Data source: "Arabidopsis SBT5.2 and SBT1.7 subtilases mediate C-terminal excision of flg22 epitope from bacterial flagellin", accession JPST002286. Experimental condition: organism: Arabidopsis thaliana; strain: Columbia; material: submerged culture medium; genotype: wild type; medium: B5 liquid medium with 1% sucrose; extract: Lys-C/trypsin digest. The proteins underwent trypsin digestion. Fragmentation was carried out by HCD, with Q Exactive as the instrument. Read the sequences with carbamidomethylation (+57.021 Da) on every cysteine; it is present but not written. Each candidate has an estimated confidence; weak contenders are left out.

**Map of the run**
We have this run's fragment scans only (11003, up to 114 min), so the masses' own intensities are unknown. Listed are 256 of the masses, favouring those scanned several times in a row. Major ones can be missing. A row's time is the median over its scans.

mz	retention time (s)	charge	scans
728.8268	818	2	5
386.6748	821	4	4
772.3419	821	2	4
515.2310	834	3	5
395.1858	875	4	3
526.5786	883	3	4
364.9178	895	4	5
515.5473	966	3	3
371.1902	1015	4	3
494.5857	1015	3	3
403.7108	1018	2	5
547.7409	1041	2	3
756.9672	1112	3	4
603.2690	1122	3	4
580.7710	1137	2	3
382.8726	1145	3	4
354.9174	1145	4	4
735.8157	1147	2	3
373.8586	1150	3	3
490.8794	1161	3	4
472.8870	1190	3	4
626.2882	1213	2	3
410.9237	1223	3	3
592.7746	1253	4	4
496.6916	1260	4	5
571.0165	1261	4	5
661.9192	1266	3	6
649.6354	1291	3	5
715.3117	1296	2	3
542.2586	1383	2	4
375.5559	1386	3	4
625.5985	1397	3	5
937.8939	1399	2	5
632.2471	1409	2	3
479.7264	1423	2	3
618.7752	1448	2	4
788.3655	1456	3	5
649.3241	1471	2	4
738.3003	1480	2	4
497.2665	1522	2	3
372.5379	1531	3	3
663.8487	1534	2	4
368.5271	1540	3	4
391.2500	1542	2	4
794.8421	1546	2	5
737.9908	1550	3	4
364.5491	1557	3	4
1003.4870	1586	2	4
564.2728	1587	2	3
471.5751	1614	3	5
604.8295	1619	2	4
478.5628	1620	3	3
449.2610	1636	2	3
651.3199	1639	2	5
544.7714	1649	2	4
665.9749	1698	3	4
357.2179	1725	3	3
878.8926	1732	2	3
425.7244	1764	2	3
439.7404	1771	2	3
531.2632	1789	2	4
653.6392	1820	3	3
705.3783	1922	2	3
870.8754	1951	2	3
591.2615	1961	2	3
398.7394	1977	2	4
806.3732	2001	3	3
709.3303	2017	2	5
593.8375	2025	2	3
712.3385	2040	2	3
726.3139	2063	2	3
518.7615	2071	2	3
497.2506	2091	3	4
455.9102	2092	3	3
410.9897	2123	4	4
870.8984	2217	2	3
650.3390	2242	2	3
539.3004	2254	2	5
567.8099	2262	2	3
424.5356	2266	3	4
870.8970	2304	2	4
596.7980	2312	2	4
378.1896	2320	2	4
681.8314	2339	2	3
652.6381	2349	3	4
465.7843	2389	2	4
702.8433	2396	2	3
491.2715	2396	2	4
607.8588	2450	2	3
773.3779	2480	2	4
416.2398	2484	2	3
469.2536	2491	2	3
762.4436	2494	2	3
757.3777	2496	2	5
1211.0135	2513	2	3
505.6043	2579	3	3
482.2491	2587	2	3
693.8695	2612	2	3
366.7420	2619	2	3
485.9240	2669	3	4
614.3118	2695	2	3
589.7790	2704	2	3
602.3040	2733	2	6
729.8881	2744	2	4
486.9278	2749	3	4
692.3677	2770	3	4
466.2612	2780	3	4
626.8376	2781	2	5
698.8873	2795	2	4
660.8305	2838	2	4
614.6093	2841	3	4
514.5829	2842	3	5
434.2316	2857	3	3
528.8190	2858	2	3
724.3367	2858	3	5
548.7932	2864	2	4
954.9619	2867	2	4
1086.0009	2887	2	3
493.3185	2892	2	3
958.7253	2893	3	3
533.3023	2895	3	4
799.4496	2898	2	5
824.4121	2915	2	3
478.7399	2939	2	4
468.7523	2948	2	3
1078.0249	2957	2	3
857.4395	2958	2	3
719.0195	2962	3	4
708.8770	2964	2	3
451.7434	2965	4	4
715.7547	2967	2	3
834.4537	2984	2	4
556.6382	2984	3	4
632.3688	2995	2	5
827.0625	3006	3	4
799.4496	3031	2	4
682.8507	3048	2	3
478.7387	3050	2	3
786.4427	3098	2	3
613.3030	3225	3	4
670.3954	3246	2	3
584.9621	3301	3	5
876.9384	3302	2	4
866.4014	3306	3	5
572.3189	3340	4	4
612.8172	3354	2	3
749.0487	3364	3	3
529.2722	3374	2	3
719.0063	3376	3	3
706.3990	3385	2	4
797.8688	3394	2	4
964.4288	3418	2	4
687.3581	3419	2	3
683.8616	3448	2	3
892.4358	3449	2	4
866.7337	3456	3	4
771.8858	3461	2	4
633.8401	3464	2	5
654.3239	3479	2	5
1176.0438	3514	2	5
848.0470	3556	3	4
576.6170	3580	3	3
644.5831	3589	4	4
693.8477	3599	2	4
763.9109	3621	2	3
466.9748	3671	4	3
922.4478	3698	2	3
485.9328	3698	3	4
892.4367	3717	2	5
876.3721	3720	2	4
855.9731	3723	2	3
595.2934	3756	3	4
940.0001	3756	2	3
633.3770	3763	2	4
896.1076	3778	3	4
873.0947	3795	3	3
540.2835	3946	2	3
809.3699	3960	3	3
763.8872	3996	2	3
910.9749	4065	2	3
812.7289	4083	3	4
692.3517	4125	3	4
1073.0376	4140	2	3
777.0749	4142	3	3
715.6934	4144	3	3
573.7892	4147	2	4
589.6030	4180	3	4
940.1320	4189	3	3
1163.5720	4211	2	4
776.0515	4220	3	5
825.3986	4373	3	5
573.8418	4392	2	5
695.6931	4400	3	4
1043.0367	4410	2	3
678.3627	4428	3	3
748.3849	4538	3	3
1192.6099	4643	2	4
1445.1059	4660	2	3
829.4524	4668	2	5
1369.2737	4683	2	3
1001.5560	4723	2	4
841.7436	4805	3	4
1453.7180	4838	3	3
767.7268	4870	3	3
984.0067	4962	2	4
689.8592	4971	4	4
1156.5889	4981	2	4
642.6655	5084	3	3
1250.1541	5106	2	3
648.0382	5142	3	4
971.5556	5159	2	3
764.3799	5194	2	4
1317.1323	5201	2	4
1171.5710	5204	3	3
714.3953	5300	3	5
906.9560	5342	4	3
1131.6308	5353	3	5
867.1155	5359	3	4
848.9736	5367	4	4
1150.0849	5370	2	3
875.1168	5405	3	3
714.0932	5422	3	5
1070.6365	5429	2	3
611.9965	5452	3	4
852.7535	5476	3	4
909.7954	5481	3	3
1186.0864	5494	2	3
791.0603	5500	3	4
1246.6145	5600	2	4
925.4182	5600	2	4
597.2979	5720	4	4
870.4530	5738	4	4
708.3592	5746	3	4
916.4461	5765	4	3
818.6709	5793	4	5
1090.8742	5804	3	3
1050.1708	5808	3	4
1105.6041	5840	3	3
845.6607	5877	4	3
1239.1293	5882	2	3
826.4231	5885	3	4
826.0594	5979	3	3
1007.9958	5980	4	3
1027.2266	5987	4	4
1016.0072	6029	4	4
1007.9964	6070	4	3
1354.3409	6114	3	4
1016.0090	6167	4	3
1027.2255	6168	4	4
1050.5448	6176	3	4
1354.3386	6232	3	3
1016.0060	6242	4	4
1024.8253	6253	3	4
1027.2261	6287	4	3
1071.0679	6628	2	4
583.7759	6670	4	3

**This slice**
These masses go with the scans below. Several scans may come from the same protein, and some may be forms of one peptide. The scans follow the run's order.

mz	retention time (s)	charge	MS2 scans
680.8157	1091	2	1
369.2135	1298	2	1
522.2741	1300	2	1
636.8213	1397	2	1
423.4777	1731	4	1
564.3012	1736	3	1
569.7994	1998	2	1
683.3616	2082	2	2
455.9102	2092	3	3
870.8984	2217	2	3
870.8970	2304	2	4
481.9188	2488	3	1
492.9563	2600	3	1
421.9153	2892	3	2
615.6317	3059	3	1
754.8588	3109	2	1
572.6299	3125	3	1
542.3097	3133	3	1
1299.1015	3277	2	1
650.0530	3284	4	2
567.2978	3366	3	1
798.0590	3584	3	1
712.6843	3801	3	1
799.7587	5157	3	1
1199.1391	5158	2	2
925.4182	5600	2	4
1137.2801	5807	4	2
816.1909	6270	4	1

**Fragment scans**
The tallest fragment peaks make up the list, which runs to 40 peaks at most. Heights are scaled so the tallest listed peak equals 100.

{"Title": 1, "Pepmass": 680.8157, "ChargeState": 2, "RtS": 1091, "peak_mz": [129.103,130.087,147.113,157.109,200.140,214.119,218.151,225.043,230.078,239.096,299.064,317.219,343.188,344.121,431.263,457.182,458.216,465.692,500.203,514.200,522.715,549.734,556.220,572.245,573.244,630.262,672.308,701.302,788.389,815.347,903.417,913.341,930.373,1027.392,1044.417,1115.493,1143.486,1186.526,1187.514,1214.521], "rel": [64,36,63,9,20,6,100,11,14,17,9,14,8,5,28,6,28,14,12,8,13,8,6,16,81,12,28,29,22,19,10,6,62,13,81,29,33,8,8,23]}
Putative peptide: RWDDGANDNVAK [0.99]
Ions assigned:
- 129.103: y1-H2O+
- 130.087: y1-NH3+
- 147.113: y1+
- 200.140: y2-H2O+
- 214.119: int NV
- 218.151: y2+
- 230.078: int ND
- 317.219: y3+
- 343.188: b2+
- 344.121: int NDN
- 431.263: y4+
- 457.182: b8-NH3++
- 458.216: b3+
- 465.692: b8++
- 514.200: b9-NH3++
- 522.715: b9++
- 556.220: b4-NH3+
- 572.245: b10++
- 573.244: b4+
- 630.262: b5+
- 672.308: precursor-NH3++
- 701.302: b6+
- 788.389: y8+
- 815.347: b7+
- 903.417: y9+
- 913.341: b8-NH3+
- 930.373: b8+
- 1027.392: b9-NH3+
- 1044.417: b9+
- 1115.493: a10+
- 1143.486: b10+
- 1186.526: y11-H2O+
- 1214.521: b11+

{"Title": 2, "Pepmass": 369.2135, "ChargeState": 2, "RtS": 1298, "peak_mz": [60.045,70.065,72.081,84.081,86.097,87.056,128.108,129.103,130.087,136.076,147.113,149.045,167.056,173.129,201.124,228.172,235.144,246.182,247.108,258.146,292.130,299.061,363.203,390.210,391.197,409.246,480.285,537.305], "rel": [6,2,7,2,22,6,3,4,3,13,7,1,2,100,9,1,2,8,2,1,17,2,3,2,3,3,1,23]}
Putative peptide: SLGAYVK [0.99]
Ions assigned:
- 60.045: a1+
- 72.081: Imm-V
- 84.081: Imm-K-NH3
- 86.097: Imm-L/I
- 129.103: y1-H2O+
- 130.087: y1-NH3+
- 136.076: Imm-Y
- 147.113: y1+
- 173.129: a2+
- 201.124: b2+
- 228.172: y2-H2O+
- 246.182: y2+
- 258.146: b3+
- 292.130: int GAY
- 391.197: int GAYV
- 409.246: y3+
- 480.285: y4+
- 537.305: y5+

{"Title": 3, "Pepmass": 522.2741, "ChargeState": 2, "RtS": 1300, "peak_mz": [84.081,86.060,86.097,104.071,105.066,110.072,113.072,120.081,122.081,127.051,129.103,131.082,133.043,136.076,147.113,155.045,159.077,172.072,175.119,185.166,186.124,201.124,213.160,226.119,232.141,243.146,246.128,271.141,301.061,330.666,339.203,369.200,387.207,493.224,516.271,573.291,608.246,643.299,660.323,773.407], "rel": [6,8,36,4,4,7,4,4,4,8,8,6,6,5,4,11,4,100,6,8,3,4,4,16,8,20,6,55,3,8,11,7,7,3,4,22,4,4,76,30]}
Putative peptide: GNVISGFHGR [0.99]
Ions assigned:
- 86.097: Imm-L/I
- 110.072: Imm-H
- 120.081: Imm-F
- 155.045: b2-NH3+
- 172.072: b2+
- 175.119: y1+
- 185.166: int VI-CO
- 201.124: int IS
- 213.160: int VI
- 232.141: y2+
- 243.146: a3+
- 271.141: b3+
- 330.666: y6++
- 369.200: y3+
- 387.207: y7++
- 516.271: y4+
- 573.291: y5+
- 643.299: y6-NH3+
- 660.323: y6+
- 773.407: y7+

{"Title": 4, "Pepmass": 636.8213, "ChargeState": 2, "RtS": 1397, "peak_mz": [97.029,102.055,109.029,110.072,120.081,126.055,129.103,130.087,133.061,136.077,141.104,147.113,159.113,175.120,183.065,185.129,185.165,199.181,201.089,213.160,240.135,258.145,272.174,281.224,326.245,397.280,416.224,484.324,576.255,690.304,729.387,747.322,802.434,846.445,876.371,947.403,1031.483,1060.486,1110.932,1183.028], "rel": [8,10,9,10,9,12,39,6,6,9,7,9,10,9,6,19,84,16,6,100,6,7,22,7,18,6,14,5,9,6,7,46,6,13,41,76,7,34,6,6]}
Putative peptide: VLIAEGNCGSPR [0.99]
Ions assigned:
- 102.055: Imm-E
- 175.120: y1+
- 185.129: int IA
- 185.165: a2+
- 201.089: int AE
- 213.160: b2+
- 272.174: y2+
- 326.245: b3+
- 397.280: b4+
- 416.224: y4+
- 576.255: y5+
- 690.304: y6+
- 747.322: y7+
- 876.371: y8+
- 947.403: y9+
- 1060.486: y10+

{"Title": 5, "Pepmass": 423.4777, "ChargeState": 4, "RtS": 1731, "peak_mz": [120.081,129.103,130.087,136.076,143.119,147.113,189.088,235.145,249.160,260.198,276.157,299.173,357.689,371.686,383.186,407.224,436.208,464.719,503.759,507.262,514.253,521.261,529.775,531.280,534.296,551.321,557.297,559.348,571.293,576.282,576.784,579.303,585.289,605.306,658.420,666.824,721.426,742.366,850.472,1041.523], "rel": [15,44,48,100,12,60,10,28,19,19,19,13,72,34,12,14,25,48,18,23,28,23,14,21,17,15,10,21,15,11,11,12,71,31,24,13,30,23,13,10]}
Putative peptide: VYIRGDHEGIQYIK [0.99]
Ions assigned:
- 129.103: y1-H2O+
- 130.087: y1-NH3+
- 136.076: Imm-Y
- 147.113: y1+
- 235.145: a2+
- 260.198: y2+
- 299.173: int GIQ
- 514.253: b9++
- 531.280: y13+++
- 534.296: y4-NH3+
- 551.321: y4+
- 571.293: y10-H2O++
- 721.426: y6+
- 850.472: y7+

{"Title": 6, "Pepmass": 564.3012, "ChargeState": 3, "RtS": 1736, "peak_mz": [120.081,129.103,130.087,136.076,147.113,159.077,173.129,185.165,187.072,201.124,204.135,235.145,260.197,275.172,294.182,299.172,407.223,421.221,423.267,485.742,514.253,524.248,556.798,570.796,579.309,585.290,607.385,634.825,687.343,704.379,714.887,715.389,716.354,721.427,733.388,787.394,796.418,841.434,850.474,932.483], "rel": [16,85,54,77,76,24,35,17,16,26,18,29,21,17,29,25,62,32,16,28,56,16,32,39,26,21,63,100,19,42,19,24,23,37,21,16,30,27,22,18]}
The same neutral mass as scan 5, in a different charge state and at about the same time. The peaks in common include that scan's b9++, y1+, y2+, y6+ and y7+.
Putative peptide: VYIRGDHEGIQYIK [0.99]
Ions assigned:
- 129.103: y1-H2O+
- 130.087: y1-NH3+
- 136.076: Imm-Y
- 147.113: y1+
- 159.077: int EG-CO
- 187.072: int EG
- 235.145: a2+
- 260.197: y2+
- 299.172: int GIQ
- 421.221: b7++
- 485.742: b8++
- 514.253: b9++
- 570.796: b10++
- 634.825: b11++
- 687.343: b6-NH3+
- 704.379: b6+
- 714.887: y12++
- 715.389: y12++ iso1
- 716.354: b12++
- 721.427: y6+
- 796.418: y13++
- 841.434: b7+
- 850.474: y7+

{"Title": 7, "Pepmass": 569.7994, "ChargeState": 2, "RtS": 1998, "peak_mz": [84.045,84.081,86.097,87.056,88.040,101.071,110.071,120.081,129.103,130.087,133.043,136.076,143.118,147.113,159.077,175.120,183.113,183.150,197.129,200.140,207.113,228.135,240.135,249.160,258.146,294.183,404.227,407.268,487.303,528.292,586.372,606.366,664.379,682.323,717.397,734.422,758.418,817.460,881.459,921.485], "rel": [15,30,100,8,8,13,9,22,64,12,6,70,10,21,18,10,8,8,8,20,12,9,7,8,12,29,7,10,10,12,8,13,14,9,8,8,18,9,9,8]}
Putative peptide: TGVM(ox)QALQFK [0.99]
Ions assigned:
- 84.045: Imm-Q-NH3
- 84.081: Imm-K-NH3
- 86.097: Imm-L/I
- 101.071: Imm-Q
- 120.081: Imm-F
- 129.103: y1-H2O+
- 130.087: y1-NH3+
- 147.113: y1+
- 159.077: b2+
- 240.135: b3-H2O+
- 258.146: b3+
- 294.183: y2+
- 606.366: y5+
- 717.397: y6-NH3+
- 734.422: y6+
- 817.460: y7-CH4SO+
- 881.459: y7+

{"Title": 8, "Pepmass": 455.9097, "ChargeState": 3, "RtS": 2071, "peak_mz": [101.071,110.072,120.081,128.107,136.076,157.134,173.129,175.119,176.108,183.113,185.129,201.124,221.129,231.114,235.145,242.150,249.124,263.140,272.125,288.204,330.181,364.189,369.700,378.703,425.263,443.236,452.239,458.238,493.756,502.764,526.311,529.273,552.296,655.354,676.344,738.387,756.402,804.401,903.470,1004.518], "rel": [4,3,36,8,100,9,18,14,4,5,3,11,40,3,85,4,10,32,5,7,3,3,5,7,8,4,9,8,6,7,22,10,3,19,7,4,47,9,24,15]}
Putative peptide: VYVTFTETHIR [0.99]
Ions assigned:
- 110.072: Imm-H
- 120.081: Imm-F
- 136.076: Imm-Y
- 173.129: int VT-CO
- 175.119: y1+
- 183.113: int VT-H2O
- 201.124: int VT
- 221.129: int TF-CO
- 231.114: int TF-H2O
- 235.145: a2+
- 249.124: int TF
- 263.140: b2+
- 288.204: y2+
- 364.189: int YVT
- 369.700: y6-H2O++
- 378.703: y6++
- 425.263: y3+
- 443.236: y7-H2O++
- 452.239: y7++
- 493.756: y8-H2O++
- 502.764: y8++
- 526.311: y4+
- 552.296: y9++
- 655.354: y5+
- 738.387: y6-H2O+
- 756.402: y6+
- 903.470: y7+
- 1004.518: y8+

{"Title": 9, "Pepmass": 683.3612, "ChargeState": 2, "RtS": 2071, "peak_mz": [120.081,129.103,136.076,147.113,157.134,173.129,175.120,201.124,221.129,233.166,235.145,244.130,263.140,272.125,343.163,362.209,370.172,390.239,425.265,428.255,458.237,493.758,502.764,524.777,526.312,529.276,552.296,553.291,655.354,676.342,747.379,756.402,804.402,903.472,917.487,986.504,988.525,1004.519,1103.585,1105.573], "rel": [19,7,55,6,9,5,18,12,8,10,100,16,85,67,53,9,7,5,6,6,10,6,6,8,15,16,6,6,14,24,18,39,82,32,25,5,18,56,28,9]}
The same neutral mass as scan 8, at another charge and at about the same time. The peaks in common include scan 8's y3+, y4+, y5+, y6+, y7+, y8+, y8++ and y9++.
Putative peptide: VYVTFTETHIR [0.99]
Ions assigned:
- 120.081: Imm-F
- 136.076: Imm-Y
- 173.129: int VT-CO
- 175.120: y1+
- 201.124: int VT
- 235.145: a2+
- 263.140: b2+
- 362.209: b3+
- 425.265: y3+
- 493.758: y8-H2O++
- 502.764: y8++
- 526.312: y4+
- 552.296: y9++
- 655.354: y5+
- 756.402: y6+
- 903.472: y7+
- 986.504: y8-H2O+
- 1004.519: y8+
- 1103.585: y9+

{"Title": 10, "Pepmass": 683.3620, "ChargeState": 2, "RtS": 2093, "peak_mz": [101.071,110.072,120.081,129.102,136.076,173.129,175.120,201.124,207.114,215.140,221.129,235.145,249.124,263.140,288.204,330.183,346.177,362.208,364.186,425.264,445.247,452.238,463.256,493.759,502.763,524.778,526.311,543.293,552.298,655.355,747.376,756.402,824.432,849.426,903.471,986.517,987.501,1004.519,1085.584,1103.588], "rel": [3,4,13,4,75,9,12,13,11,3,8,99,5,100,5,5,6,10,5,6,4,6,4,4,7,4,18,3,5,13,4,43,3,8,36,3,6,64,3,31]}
Same precursor as scan 9 and at about the same time. Recurring here: scan 9's y4+, y5+, y6+, y7+, y8+, y8++, y9+ and y9++.
Putative peptide: VYVTFTETHIR [0.99]
Ions assigned:
- 110.072: Imm-H
- 120.081: Imm-F
- 136.076: Imm-Y
- 173.129: int VT-CO
- 175.120: y1+
- 201.124: int VT
- 221.129: int TF-CO
- 235.145: a2+
- 249.124: int TF
- 263.140: b2+
- 288.204: y2+
- 346.177: int YVT-H2O
- 362.208: b3+
- 364.186: int YVT
- 425.264: y3+
- 445.247: b4-H2O+
- 452.238: y7++
- 463.256: b4+
- 493.759: y8-H2O++
- 502.763: y8++
- 526.311: y4+
- 543.293: y9-H2O++
- 552.298: y9++
- 655.355: y5+
- 756.402: y6+
- 903.471: y7+
- 986.517: y8-H2O+
- 987.501: y8-NH3+
- 1004.519: y8+
- 1085.584: y9-H2O+
- 1103.588: y9+

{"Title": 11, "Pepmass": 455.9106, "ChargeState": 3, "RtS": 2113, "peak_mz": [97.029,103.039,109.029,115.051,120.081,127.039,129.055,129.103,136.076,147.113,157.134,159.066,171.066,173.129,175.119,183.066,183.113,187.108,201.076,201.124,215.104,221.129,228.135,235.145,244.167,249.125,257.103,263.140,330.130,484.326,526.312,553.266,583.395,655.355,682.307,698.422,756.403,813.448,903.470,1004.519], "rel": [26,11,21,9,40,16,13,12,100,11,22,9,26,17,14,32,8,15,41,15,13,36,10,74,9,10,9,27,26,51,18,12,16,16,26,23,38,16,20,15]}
The same neutral mass as scan 10, at another charge and at about the same time. Shared peaks include scan 10's b2+, y1+, y4+, y5+, y6+, y7+ and y8+.
Putative peptide: VYVTFTETHIR [0.99]
Ions assigned:
- 120.081: Imm-F
- 136.076: Imm-Y
- 175.119: y1+
- 235.145: a2+
- 263.140: b2+
- 526.312: y4+
- 655.355: y5+
- 756.403: y6+
- 903.470: y7+
- 1004.519: y8+

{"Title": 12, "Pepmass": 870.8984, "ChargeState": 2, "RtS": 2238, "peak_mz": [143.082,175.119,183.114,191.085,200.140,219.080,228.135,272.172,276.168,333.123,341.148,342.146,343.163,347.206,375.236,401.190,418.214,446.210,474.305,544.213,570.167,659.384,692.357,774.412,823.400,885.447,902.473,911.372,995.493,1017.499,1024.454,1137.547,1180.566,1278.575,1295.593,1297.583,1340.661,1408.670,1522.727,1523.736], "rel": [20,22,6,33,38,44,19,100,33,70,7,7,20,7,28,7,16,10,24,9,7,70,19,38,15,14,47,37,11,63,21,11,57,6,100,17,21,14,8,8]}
Putative peptide: SMNIDYDQDGQVVTR [0.99]
Ions assigned:
- 175.119: y1+
- 191.085: a2+
- 200.140: int NI-CO
- 219.080: b2+
- 228.135: int NI
- 276.168: y2+
- 333.123: b3+
- 343.163: int NID
- 375.236: y3+
- 418.214: a4+
- 446.210: b4+
- 474.305: y4+
- 544.213: b5-NH3+
- 659.384: y6+
- 774.412: y7+
- 885.447: y8-NH3+
- 902.473: y8+
- 1017.499: y9+
- 1180.566: y10+
- 1278.575: y11-NH3+
- 1295.593: y11+
- 1408.670: y12+
- 1522.727: y13+
- 1523.736: y13+ iso1

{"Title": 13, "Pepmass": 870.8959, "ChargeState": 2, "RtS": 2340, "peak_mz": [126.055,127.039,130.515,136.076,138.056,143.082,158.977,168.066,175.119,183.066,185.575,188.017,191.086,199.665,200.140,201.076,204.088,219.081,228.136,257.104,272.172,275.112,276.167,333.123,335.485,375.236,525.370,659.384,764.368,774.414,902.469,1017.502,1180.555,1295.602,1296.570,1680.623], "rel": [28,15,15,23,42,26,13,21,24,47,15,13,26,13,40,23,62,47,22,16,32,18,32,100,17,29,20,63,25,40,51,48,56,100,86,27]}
The same precursor as scan 12, but 2 min later. Shared peaks include that scan's y2+, y3+, y6+, y7+, y8+, y9+, y10+ and y11+.
Putative peptide: SMNIDYDQDGQVVTR [0.99]
Ions assigned:
- 136.076: Imm-Y
- 175.119: y1+
- 191.086: a2+
- 200.140: int NI-CO
- 219.081: b2+
- 228.136: int NI
- 276.167: y2+
- 333.123: b3+
- 375.236: y3+
- 659.384: y6+
- 774.414: y7+
- 902.469: y8+
- 1017.502: y9+
- 1180.555: y10+
- 1295.602: y11+

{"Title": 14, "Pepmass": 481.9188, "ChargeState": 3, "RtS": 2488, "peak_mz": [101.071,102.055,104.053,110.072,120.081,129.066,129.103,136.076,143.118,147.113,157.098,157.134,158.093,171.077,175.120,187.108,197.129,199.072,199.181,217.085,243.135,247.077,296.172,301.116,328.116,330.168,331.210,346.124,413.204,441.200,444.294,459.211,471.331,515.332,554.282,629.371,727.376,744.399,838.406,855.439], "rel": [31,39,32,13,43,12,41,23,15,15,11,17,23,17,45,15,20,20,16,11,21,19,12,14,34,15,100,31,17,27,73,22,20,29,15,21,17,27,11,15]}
Putative peptide: ESELIQDNALGVR [0.99]
Ions assigned:
- 101.071: Imm-Q
- 102.055: a1+
- 129.103: int GV-CO
- 157.098: int GV
- 158.093: y1-NH3+
- 175.120: y1+
- 199.072: b2-H2O+
- 217.085: b2+
- 243.135: int EL
- 301.116: int DNA
- 328.116: b3-H2O+
- 330.168: int SEL
- 331.210: y3+
- 346.124: b3+
- 441.200: b4-H2O+
- 444.294: y4+
- 459.211: b4+
- 515.332: y5+
- 554.282: b5-H2O+
- 629.371: y6+
- 727.376: y7-NH3+
- 744.399: y7+
- 855.439: y8-NH3+

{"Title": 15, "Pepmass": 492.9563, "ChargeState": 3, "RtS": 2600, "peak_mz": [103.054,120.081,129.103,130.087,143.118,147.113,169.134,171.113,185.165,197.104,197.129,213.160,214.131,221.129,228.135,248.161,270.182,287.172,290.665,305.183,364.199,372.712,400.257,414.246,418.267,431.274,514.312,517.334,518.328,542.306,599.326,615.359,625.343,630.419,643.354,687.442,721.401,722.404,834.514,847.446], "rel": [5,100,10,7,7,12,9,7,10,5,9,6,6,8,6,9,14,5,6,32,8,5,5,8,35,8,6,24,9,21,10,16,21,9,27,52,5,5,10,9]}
Putative peptide: GRISQTFGLVIGTK [0.99]
Ions assigned:
- 120.081: Imm-F
- 129.103: y1-H2O+
- 130.087: y1-NH3+
- 143.118: int GL-CO
- 147.113: y1+
- 171.113: int GL
- 185.165: int LV-CO
- 197.104: b2-NH3+
- 213.160: int LV
- 214.131: b2+
- 248.161: y2+
- 270.182: int GLV
- 287.172: y3-H2O+
- 305.183: y3+
- 400.257: y4-H2O+
- 414.246: b4+
- 418.267: y4+
- 514.312: a5+
- 517.334: y5+
- 542.306: b5+
- 615.359: b12++
- 625.343: b6-H2O+
- 630.419: y6+
- 643.354: b6+
- 687.442: y7+
- 834.514: y8+
- 847.446: b8+

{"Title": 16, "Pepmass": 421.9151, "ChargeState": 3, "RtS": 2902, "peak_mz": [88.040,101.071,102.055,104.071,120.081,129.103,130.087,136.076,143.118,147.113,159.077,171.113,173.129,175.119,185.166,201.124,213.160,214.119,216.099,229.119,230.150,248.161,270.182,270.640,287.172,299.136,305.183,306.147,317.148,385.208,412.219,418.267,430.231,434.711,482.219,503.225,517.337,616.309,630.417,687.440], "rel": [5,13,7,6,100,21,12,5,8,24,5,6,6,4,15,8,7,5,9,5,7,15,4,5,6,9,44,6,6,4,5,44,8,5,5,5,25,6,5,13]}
Against scan 15, the neutral mass is about 213.12 Da lighter. Recurring here: that scan's y1+, y2+, y3+, y4+, y5+, y6+ and y7+. Shifted by that mass: that scan's b4+ to 201.124 (b2+ here), b6+ to 430.231 (b4+ here).
Putative peptide: ISQTFGLVIGTK [0.99]
Ions assigned:
- 101.071: Imm-Q
- 120.081: Imm-F
- 129.103: y1-H2O+
- 130.087: y1-NH3+
- 143.118: int GL-CO
- 147.113: y1+
- 159.077: int GT
- 171.113: int GL
- 173.129: a2+
- 185.166: int LV-CO
- 201.124: b2+
- 213.160: int LV
- 216.099: int SQ
- 230.150: y2-H2O+
- 248.161: y2+
- 270.182: int GLV
- 287.172: y3-H2O+
- 299.136: int SQT-H2O
- 305.183: y3+
- 306.147: int TFG
- 317.148: int SQT
- 412.219: b4-H2O+
- 418.267: y4+
- 430.231: b4+
- 517.337: y5+
- 616.309: b6-H2O+
- 630.417: y6+
- 687.440: y7+

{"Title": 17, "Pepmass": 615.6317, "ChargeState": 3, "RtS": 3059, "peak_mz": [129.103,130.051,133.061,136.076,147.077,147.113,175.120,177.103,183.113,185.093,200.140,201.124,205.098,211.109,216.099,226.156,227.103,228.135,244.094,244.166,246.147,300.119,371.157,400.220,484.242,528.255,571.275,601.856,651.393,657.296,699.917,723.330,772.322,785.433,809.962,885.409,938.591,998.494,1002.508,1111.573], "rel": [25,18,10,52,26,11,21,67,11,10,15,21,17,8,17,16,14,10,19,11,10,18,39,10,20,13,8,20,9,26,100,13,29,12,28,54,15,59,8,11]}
Putative peptide: GFDQATNIILDESHER [0.95]
Ions assigned:
- 175.120: y1+
- 177.103: a2+
- 205.098: b2+
- 400.220: int ATNI
- 528.255: y4+
- 657.296: y5+
- 772.322: y6+
- 885.409: y7+
- 998.494: y8+
- 1111.573: y9+

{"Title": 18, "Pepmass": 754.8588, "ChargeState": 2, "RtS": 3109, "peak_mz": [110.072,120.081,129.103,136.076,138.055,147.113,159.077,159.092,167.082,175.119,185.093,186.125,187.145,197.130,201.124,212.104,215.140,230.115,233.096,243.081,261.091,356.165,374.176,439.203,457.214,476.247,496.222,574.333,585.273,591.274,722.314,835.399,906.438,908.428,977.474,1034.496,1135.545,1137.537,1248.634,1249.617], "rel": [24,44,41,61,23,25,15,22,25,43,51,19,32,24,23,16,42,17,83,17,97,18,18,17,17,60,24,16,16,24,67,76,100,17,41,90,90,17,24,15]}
Putative peptide: EMLTGAALMDEATR [0.99]
Ions assigned:
- 159.077: int TG
- 175.119: y1+
- 187.145: int LT-CO
- 197.130: int LT-H2O
- 212.104: int TGA-H2O
- 215.140: int LT
- 230.115: int TGA
- 233.096: a2+
- 243.081: b2-H2O+
- 261.091: b2+
- 356.165: b3-H2O+
- 374.176: b3+
- 457.214: b4-H2O+
- 476.247: y4+
- 585.273: b6-H2O+
- 591.274: y5+
- 722.314: y6+
- 835.399: y7+
- 906.438: y8+
- 977.474: y9+
- 1034.496: y10+
- 1135.545: y11+
- 1248.634: y12+

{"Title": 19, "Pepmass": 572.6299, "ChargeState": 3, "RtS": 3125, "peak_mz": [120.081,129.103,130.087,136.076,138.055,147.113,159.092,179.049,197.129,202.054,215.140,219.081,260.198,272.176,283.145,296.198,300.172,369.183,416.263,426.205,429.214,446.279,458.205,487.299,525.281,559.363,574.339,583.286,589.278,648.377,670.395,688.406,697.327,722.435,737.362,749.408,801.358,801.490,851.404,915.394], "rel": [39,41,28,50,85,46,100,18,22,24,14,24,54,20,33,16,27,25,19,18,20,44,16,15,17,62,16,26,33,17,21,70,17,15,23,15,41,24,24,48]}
Putative peptide: AM(ox)VRDPDNLELWLK [0.99]
Ions assigned:
- 129.103: y1-H2O+
- 130.087: y1-NH3+
- 147.113: y1+
- 159.092: Imm-W
- 219.081: b2+
- 260.198: y2+
- 272.176: int LW-CO
- 300.172: int LW
- 429.214: int ELW
- 446.279: y3+
- 458.205: b8++
- 525.281: b5-CH4SO+
- 559.363: y4+
- 589.278: b5+
- 670.395: y5-H2O+
- 688.406: y5+
- 737.362: b7-CH4SO+
- 749.408: y12++
- 801.358: b7+
- 801.490: y6+
- 851.404: b8-CH4SO+
- 915.394: b8+

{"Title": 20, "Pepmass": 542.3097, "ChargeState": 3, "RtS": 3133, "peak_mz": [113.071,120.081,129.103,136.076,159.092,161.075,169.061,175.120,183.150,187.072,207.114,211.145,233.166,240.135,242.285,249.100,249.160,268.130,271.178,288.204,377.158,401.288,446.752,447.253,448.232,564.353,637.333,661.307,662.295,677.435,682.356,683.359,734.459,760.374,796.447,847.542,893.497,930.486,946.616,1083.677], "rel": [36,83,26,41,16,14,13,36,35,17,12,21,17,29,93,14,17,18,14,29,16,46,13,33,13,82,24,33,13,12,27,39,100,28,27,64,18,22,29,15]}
Putative peptide: EGVQQHVLGLYIIR [0.99]
Ions assigned:
- 136.076: Imm-Y
- 169.061: b2-H2O+
- 175.120: y1+
- 187.072: b2+
- 268.130: b3-H2O+
- 271.178: y2-NH3+
- 288.204: y2+
- 401.288: y3+
- 564.353: y4+
- 661.307: b6-H2O+
- 662.295: b6-NH3+
- 677.435: y5+
- 734.459: y6+
- 760.374: b7-H2O+
- 847.542: y7+
- 930.486: b9-H2O+
- 946.616: y8+
- 1083.677: y9+

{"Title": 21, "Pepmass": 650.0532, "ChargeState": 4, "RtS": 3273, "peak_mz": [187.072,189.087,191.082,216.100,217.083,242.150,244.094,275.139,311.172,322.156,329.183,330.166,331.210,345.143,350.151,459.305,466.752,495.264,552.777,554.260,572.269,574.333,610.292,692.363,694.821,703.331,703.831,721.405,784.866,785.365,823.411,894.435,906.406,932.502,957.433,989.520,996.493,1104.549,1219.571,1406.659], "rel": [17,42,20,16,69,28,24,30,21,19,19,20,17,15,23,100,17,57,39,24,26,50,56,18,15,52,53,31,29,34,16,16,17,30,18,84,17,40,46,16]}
Putative peptide: SELQGGITGGEYWDDGPNFDGVRK [0.99]
Ions assigned:
- 187.072: int GE
- 189.087: a2+
- 216.100: int TGG
- 217.083: b2+
- 242.150: int LQ
- 244.094: int GGE
- 322.156: int YW-CO
- 329.183: int GGIT
- 330.166: b3+
- 345.143: int TGGE
- 350.151: int YW
- 459.305: y4+
- 466.752: y8++
- 495.264: y9++
- 552.777: y10++
- 554.260: b6-H2O+
- 572.269: b6+
- 574.333: y5+
- 610.292: y11++
- 694.821: y12-NH3++
- 703.331: y12++
- 703.831: y12++ iso1
- 721.405: y6+
- 784.866: y13++
- 785.365: y13++ iso1
- 906.406: y16++
- 932.502: y8+
- 989.520: y9+
- 1104.549: y10+
- 1219.571: y11+

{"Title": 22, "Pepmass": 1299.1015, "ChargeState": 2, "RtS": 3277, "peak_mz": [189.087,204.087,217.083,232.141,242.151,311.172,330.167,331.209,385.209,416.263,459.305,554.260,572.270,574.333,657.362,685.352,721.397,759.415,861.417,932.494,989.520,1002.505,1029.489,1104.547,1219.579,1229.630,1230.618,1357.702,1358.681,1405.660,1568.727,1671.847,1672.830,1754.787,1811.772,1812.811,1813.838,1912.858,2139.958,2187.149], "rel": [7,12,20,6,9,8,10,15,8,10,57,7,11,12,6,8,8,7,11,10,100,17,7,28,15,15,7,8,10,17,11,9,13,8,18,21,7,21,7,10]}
The same neutral mass as scan 21, at another charge and at about the same time. Recurring here: that scan's b6+, y4+, y5+, y6+, y8+, y9+, y10+ and y11+.
Putative peptide: SELQGGITGGEYWDDGPNFDGVRK [0.99]
Ions assigned:
- 189.087: a2+
- 217.083: b2+
- 242.151: int LQ
- 330.167: b3+
- 459.305: y4+
- 554.260: b6-H2O+
- 572.270: b6+
- 574.333: y5+
- 657.362: a7+
- 685.352: b7+
- 721.397: y6+
- 932.494: y8+
- 989.520: y9+
- 1029.489: b11+
- 1104.547: y10+
- 1219.579: y11+
- 1405.660: y12+
- 1568.727: y13+
- 1754.787: y15+
- 1912.858: y17+
- 2139.958: y20+

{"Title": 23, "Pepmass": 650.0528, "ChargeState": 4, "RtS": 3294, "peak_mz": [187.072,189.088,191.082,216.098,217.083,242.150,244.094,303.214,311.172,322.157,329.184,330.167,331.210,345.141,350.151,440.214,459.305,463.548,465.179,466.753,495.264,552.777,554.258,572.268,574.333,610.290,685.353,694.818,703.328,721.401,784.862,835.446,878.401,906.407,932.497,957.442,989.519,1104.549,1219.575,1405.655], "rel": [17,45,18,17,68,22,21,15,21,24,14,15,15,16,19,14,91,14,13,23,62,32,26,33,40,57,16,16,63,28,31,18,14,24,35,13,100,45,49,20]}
The same precursor as scan 21 and at about the same time. Recurring here: that scan's y9++, y10+, y10++, y11+, y11++, y12++, y13++ and y16++.
Putative peptide: SELQGGITGGEYWDDGPNFDGVRK [0.99]
Ions assigned:
- 187.072: int GE
- 189.088: a2+
- 216.098: int TGG
- 217.083: b2+
- 242.150: int LQ
- 244.094: int GGE
- 303.214: y2+
- 322.157: int YW-CO
- 329.184: int GGIT
- 330.167: b3+
- 345.141: int TGGE
- 350.151: int YW
- 440.214: b4-H2O+
- 459.305: y4+
- 465.179: int YWD
- 466.753: y8++
- 495.264: y9++
- 552.777: y10++
- 554.258: b6-H2O+
- 572.268: b6+
- 574.333: y5+
- 610.290: y11++
- 685.353: b7+
- 694.818: y12-NH3++
- 703.328: y12++
- 721.401: y6+
- 784.862: y13++
- 835.446: y7+
- 906.407: y16++
- 932.497: y8+
- 989.519: y9+
- 1104.549: y10+
- 1219.575: y11+
- 1405.655: y12+

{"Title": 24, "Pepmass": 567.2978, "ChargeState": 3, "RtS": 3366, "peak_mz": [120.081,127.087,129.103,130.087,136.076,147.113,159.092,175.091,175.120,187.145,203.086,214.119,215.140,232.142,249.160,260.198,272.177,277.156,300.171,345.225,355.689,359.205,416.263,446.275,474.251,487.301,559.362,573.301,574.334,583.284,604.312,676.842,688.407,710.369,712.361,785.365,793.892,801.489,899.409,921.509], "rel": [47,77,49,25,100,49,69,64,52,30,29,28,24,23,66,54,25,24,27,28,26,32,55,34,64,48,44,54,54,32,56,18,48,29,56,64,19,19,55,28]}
Relative to scan 19, the neutral mass is about 16.00 Da lighter. Shared peaks include scan 19's y1+, y2+, y3+, y4+, y5+ and y6+. Shifted by that mass: that scan's b2+ to 203.086, b7+ to 785.365, b8+ to 899.409.
Putative peptide: AMVRDPDNLELWLK [0.99]
Ions assigned:
- 129.103: y1-H2O+
- 130.087: y1-NH3+
- 147.113: y1+
- 159.092: Imm-W
- 175.091: a2+
- 203.086: b2+
- 260.198: y2+
- 446.275: y3+
- 559.362: y4+
- 688.407: y5+
- 785.365: b7+
- 801.489: y6+
- 899.409: b8+

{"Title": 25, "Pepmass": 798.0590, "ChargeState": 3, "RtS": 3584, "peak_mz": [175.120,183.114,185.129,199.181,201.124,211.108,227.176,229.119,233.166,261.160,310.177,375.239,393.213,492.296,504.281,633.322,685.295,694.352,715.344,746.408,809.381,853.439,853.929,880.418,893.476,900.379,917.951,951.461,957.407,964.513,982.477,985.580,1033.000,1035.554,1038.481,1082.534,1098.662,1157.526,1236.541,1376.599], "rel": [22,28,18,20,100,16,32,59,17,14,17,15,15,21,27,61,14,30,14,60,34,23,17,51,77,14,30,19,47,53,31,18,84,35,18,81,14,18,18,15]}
Putative peptide: EVVTEEERQEQAAFIEEISR [0.99]
Ions assigned:
- 175.120: y1+
- 201.124: a2+
- 211.108: b2-H2O+
- 229.119: b2+
- 233.166: int FI-CO
- 261.160: int FI
- 310.177: b3-H2O+
- 375.239: y3+
- 504.281: y4+
- 633.322: y5+
- 746.408: y6+
- 853.439: y14++
- 893.476: y7+
- 917.951: y15++
- 964.513: y8+
- 982.477: y16++
- 1033.000: y17++
- 1035.554: y9+
- 1082.534: y18++

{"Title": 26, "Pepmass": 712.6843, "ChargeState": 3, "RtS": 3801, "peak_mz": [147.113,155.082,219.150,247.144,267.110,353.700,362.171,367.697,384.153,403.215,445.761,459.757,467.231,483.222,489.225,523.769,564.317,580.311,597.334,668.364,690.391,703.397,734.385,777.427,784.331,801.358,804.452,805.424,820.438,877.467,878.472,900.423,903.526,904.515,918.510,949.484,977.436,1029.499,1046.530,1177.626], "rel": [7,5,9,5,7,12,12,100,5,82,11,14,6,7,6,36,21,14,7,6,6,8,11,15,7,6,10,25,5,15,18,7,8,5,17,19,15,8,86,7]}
Putative peptide: DMM(ox)DKLVGAISKSDPGVSNR [0.35]; or DM(ox)MDKLVGAISKSDPGVSNR [0.25]
Too few site-determining ions to place the modification firmly.
Ions assigned for the leading candidate:
- 489.225: b9++
- 523.769: y10++
- 580.311: y11++
- 1029.499: y10-NH3+
- 1046.530: y10+

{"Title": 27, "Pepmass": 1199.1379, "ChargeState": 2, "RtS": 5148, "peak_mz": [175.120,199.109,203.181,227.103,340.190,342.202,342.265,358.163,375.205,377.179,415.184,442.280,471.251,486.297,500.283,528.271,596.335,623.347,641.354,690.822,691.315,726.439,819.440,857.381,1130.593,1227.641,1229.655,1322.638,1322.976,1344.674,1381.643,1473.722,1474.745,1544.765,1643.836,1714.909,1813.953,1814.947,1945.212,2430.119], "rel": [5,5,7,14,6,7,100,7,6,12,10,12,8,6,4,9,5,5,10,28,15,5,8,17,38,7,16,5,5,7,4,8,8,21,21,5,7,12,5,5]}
Putative peptide: LLDELGIVAEDVPVDEFTPLGR [0.90]
Ions assigned:
- 175.120: y1+
- 342.202: b3+
- 358.163: int LDE
- 415.184: int DELG
- 442.280: y4+
- 471.251: b4+
- 623.347: b6-H2O+
- 641.354: b6+
- 819.440: y7+
- 1130.593: y10+
- 1229.655: y11+
- 1344.674: y12+
- 1473.722: y13+
- 1544.765: y14+
- 1643.836: y15+
- 1813.953: y17+
- 1814.947: y17+ iso1

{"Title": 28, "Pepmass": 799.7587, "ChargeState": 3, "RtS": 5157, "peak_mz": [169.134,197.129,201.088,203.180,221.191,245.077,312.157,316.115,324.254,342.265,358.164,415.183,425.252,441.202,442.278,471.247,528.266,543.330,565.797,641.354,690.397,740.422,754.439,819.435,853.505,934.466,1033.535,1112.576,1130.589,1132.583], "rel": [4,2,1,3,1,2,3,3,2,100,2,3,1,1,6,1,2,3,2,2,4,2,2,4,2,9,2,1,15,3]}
Same neutral mass as scan 27, at another charge and at about the same time. Shared peaks include scan 27's b4+, b6+, y4+, y7+ and y10+.
Putative peptide: LLDELGIVAEDVPVDEFTPLGR [0.99]
Ions assigned:
- 312.157: int DVP
- 316.115: int AED
- 358.164: int LDE
- 415.183: int DELG
- 425.252: y4-NH3+
- 441.202: int EDVP
- 442.278: y4+
- 471.247: b4+
- 543.330: y5+
- 565.797: y10++
- 641.354: b6+
- 690.397: y6+
- 754.439: b7+
- 819.435: y7+
- 853.505: b8+
- 934.466: y8+
- 1033.535: y9+
- 1112.576: y10-H2O+
- 1130.589: y10+

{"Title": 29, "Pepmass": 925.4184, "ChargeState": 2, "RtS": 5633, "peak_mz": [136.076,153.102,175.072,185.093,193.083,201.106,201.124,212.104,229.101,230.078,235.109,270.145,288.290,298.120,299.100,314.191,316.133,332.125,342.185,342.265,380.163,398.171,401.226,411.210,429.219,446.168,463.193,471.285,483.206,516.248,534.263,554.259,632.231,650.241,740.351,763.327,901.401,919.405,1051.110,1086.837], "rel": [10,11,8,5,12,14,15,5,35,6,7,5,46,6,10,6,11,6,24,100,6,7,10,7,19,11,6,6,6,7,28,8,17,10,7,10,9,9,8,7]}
Putative peptide: DGGSFDAIGVYFSPMISS [0.90]
Ions assigned:
- 136.076: Imm-Y
- 175.072: y2-H2O+
- 193.083: y2+
- 230.078: b3+
- 298.120: int SPM-H2O
- 299.100: b4-H2O+
- 316.133: int SPM
- 342.185: int PMI
- 380.163: int YFS-H2O
- 398.171: int YFS
- 429.219: int SPMI
- 446.168: b5-H2O+
- 516.248: y5-H2O+
- 534.263: y5+
- 632.231: b7-H2O+
- 650.241: b7+
- 763.327: b8+
- 901.401: b10-H2O+
- 919.405: b10+

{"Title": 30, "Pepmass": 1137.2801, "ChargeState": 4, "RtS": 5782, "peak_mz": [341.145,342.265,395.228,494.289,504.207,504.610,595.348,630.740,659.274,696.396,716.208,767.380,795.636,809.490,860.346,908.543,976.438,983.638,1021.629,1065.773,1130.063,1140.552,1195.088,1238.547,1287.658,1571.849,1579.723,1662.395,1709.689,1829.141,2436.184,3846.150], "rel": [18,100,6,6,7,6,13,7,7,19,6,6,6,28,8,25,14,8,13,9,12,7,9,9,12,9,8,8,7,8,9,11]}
Putative peptide: NGETQEFAVDFPNEYMTSVEGTYDHISEGNYLVLTSLTFK [0.90]
Ions assigned:
- 341.145: int PNE
- 395.228: y3+
- 595.348: y5+
- 659.274: b6+
- 696.396: y6+
- 809.490: y7+
- 860.346: b8-NH3+
- 908.543: y8+
- 976.438: b9+
- 1021.629: y9+
- 1238.547: b11+
- 1571.849: y14+

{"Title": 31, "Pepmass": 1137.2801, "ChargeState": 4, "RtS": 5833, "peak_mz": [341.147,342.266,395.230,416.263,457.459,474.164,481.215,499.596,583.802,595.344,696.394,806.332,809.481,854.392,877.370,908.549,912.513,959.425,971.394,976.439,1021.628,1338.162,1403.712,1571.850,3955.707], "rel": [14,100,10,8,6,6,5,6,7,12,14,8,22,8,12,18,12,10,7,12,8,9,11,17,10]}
The same precursor as scan 30. Recurring here: scan 30's b9+, y3+, y5+, y6+, y7+, y8+, y9+ and y14+.
Putative peptide: NGETQEFAVDFPNEYMTSVEGTYDHISEGNYLVLTSLTFK [0.90]
Ions assigned:
- 341.147: int PNE
- 395.230: y3+
- 595.344: y5+
- 696.394: y6+
- 806.332: b7+
- 809.481: y7+
- 877.370: b8+
- 908.549: y8+
- 976.439: b9+
- 1021.628: y9+
- 1571.850: y14+

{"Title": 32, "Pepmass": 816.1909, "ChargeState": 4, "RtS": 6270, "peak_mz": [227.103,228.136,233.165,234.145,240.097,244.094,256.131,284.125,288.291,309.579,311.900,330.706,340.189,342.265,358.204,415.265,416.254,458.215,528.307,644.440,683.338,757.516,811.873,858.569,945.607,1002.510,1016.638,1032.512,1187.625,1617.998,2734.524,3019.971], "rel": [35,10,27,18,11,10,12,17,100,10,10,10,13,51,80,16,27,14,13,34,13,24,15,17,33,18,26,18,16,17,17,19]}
Putative peptide: FIDNTDPAGIDHQIAQLGPELASTLVVVISK [0.60]
Ions assigned:
- 233.165: a2+
- 234.145: y2+
- 284.125: int DPA
- 340.189: int PEL
- 644.440: y6+
- 757.516: y7+
- 858.569: y8+
- 945.607: y9+
- 1002.510: b19++
- 1016.638: y10+

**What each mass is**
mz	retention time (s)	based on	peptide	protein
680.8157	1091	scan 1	RWDDGANDNVAK	JAL8
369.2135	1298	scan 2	SLGAYVK	JAL8
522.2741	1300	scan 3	GNVISGFHGR	JAL8
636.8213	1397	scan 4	VLIAEGNCGSPR	PGI1
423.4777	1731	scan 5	VYIRGDHEGIQYIK	JAL8
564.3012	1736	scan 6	VYIRGDHEGIQYIK	JAL8
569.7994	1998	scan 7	TGVM(ox)QALQFK	JAL8
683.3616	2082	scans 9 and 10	VYVTFTETHIR	JAL8
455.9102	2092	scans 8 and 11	VYVTFTETHIR	JAL8
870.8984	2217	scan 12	SMNIDYDQDGQVVTR	JAL8
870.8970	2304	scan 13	SMNIDYDQDGQVVTR	JAL8
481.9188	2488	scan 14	ESELIQDNALGVR	IPP2
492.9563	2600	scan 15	GRISQTFGLVIGTK	JAL8
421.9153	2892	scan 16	ISQTFGLVIGTK	JAL8
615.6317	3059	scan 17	GFDQATNIILDESHER	LSM8
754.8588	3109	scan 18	EMLTGAALMDEATR	PGI1
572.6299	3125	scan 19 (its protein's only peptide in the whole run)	AM(ox)VRDPDNLELWLK	FAHD1 (rests on one peptide)
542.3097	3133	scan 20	EGVQQHVLGLYIIR	LSM8
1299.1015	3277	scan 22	SELQGGITGGEYWDDGPNFDGVRK	JAL8
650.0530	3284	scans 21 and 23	SELQGGITGGEYWDDGPNFDGVRK	JAL8
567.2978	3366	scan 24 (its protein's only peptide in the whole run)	AMVRDPDNLELWLK	FAHD1 (rests on one peptide)
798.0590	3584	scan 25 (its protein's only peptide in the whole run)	EVVTEEERQEQAAFIEEISR	Putative serine protease-like protein (Q8RWB6) (rests on one peptide)
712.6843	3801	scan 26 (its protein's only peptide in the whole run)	DMM(ox)DKLVGAISKSDPGVSNR (only a guess)	MJG14.18, if the peptide is right (rests on one peptide)
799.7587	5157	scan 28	LLDELGIVAEDVPVDEFTPLGR	IPP2
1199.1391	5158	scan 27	LLDELGIVAEDVPVDEFTPLGR	IPP2
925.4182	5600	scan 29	DGGSFDAIGVYFSPMISS	JAL8
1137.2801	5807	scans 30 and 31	NGETQEFAVDFPNEYMTSVEGTYDHISEGNYLVLTSLTFK	JAL8
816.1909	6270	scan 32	FIDNTDPAGIDHQIAQLGPELASTLVVVISK (uncertain)	PGI1, if the peptide is right

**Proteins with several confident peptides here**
- Scans 1, 2, 3, 5, 6, 7, 8, 9, 10, 11, 12, 13, 15, 16, 21, 22, 23, 29, 30 and 31: 12 peptides of Jacalin-related lectin 8 (JAL8, F4IB94, Arabidopsis thaliana). These scans cover residues 36-61, 108-117, 156-162, 168-217, 223-262, 266-279 and 286-313 of its 313 residues.
- Scans 4 and 18: 2 peptides of Glucose-6-phosphate isomerase 1, chloroplastic (PGI1, Q8H103, Arabidopsis thaliana). These scans cover residues 329-342 and 586-597 of its 613 residues. Scan 32 may belong here too.
- Scans 14, 27 and 28: 2 peptides of Isopentenyl-diphosphate Delta-isomerase II, chloroplastic (IPP2, Q42553, Arabidopsis thaliana). These scans cover residues 146-158 and 165-186 of its 284 residues.
- Scans 17 and 20: 2 peptides of Sm-like protein LSM8 (LSM8, Q8VYI0, Arabidopsis thaliana). These scans cover residues 31-46 and 52-65 of its 98 residues.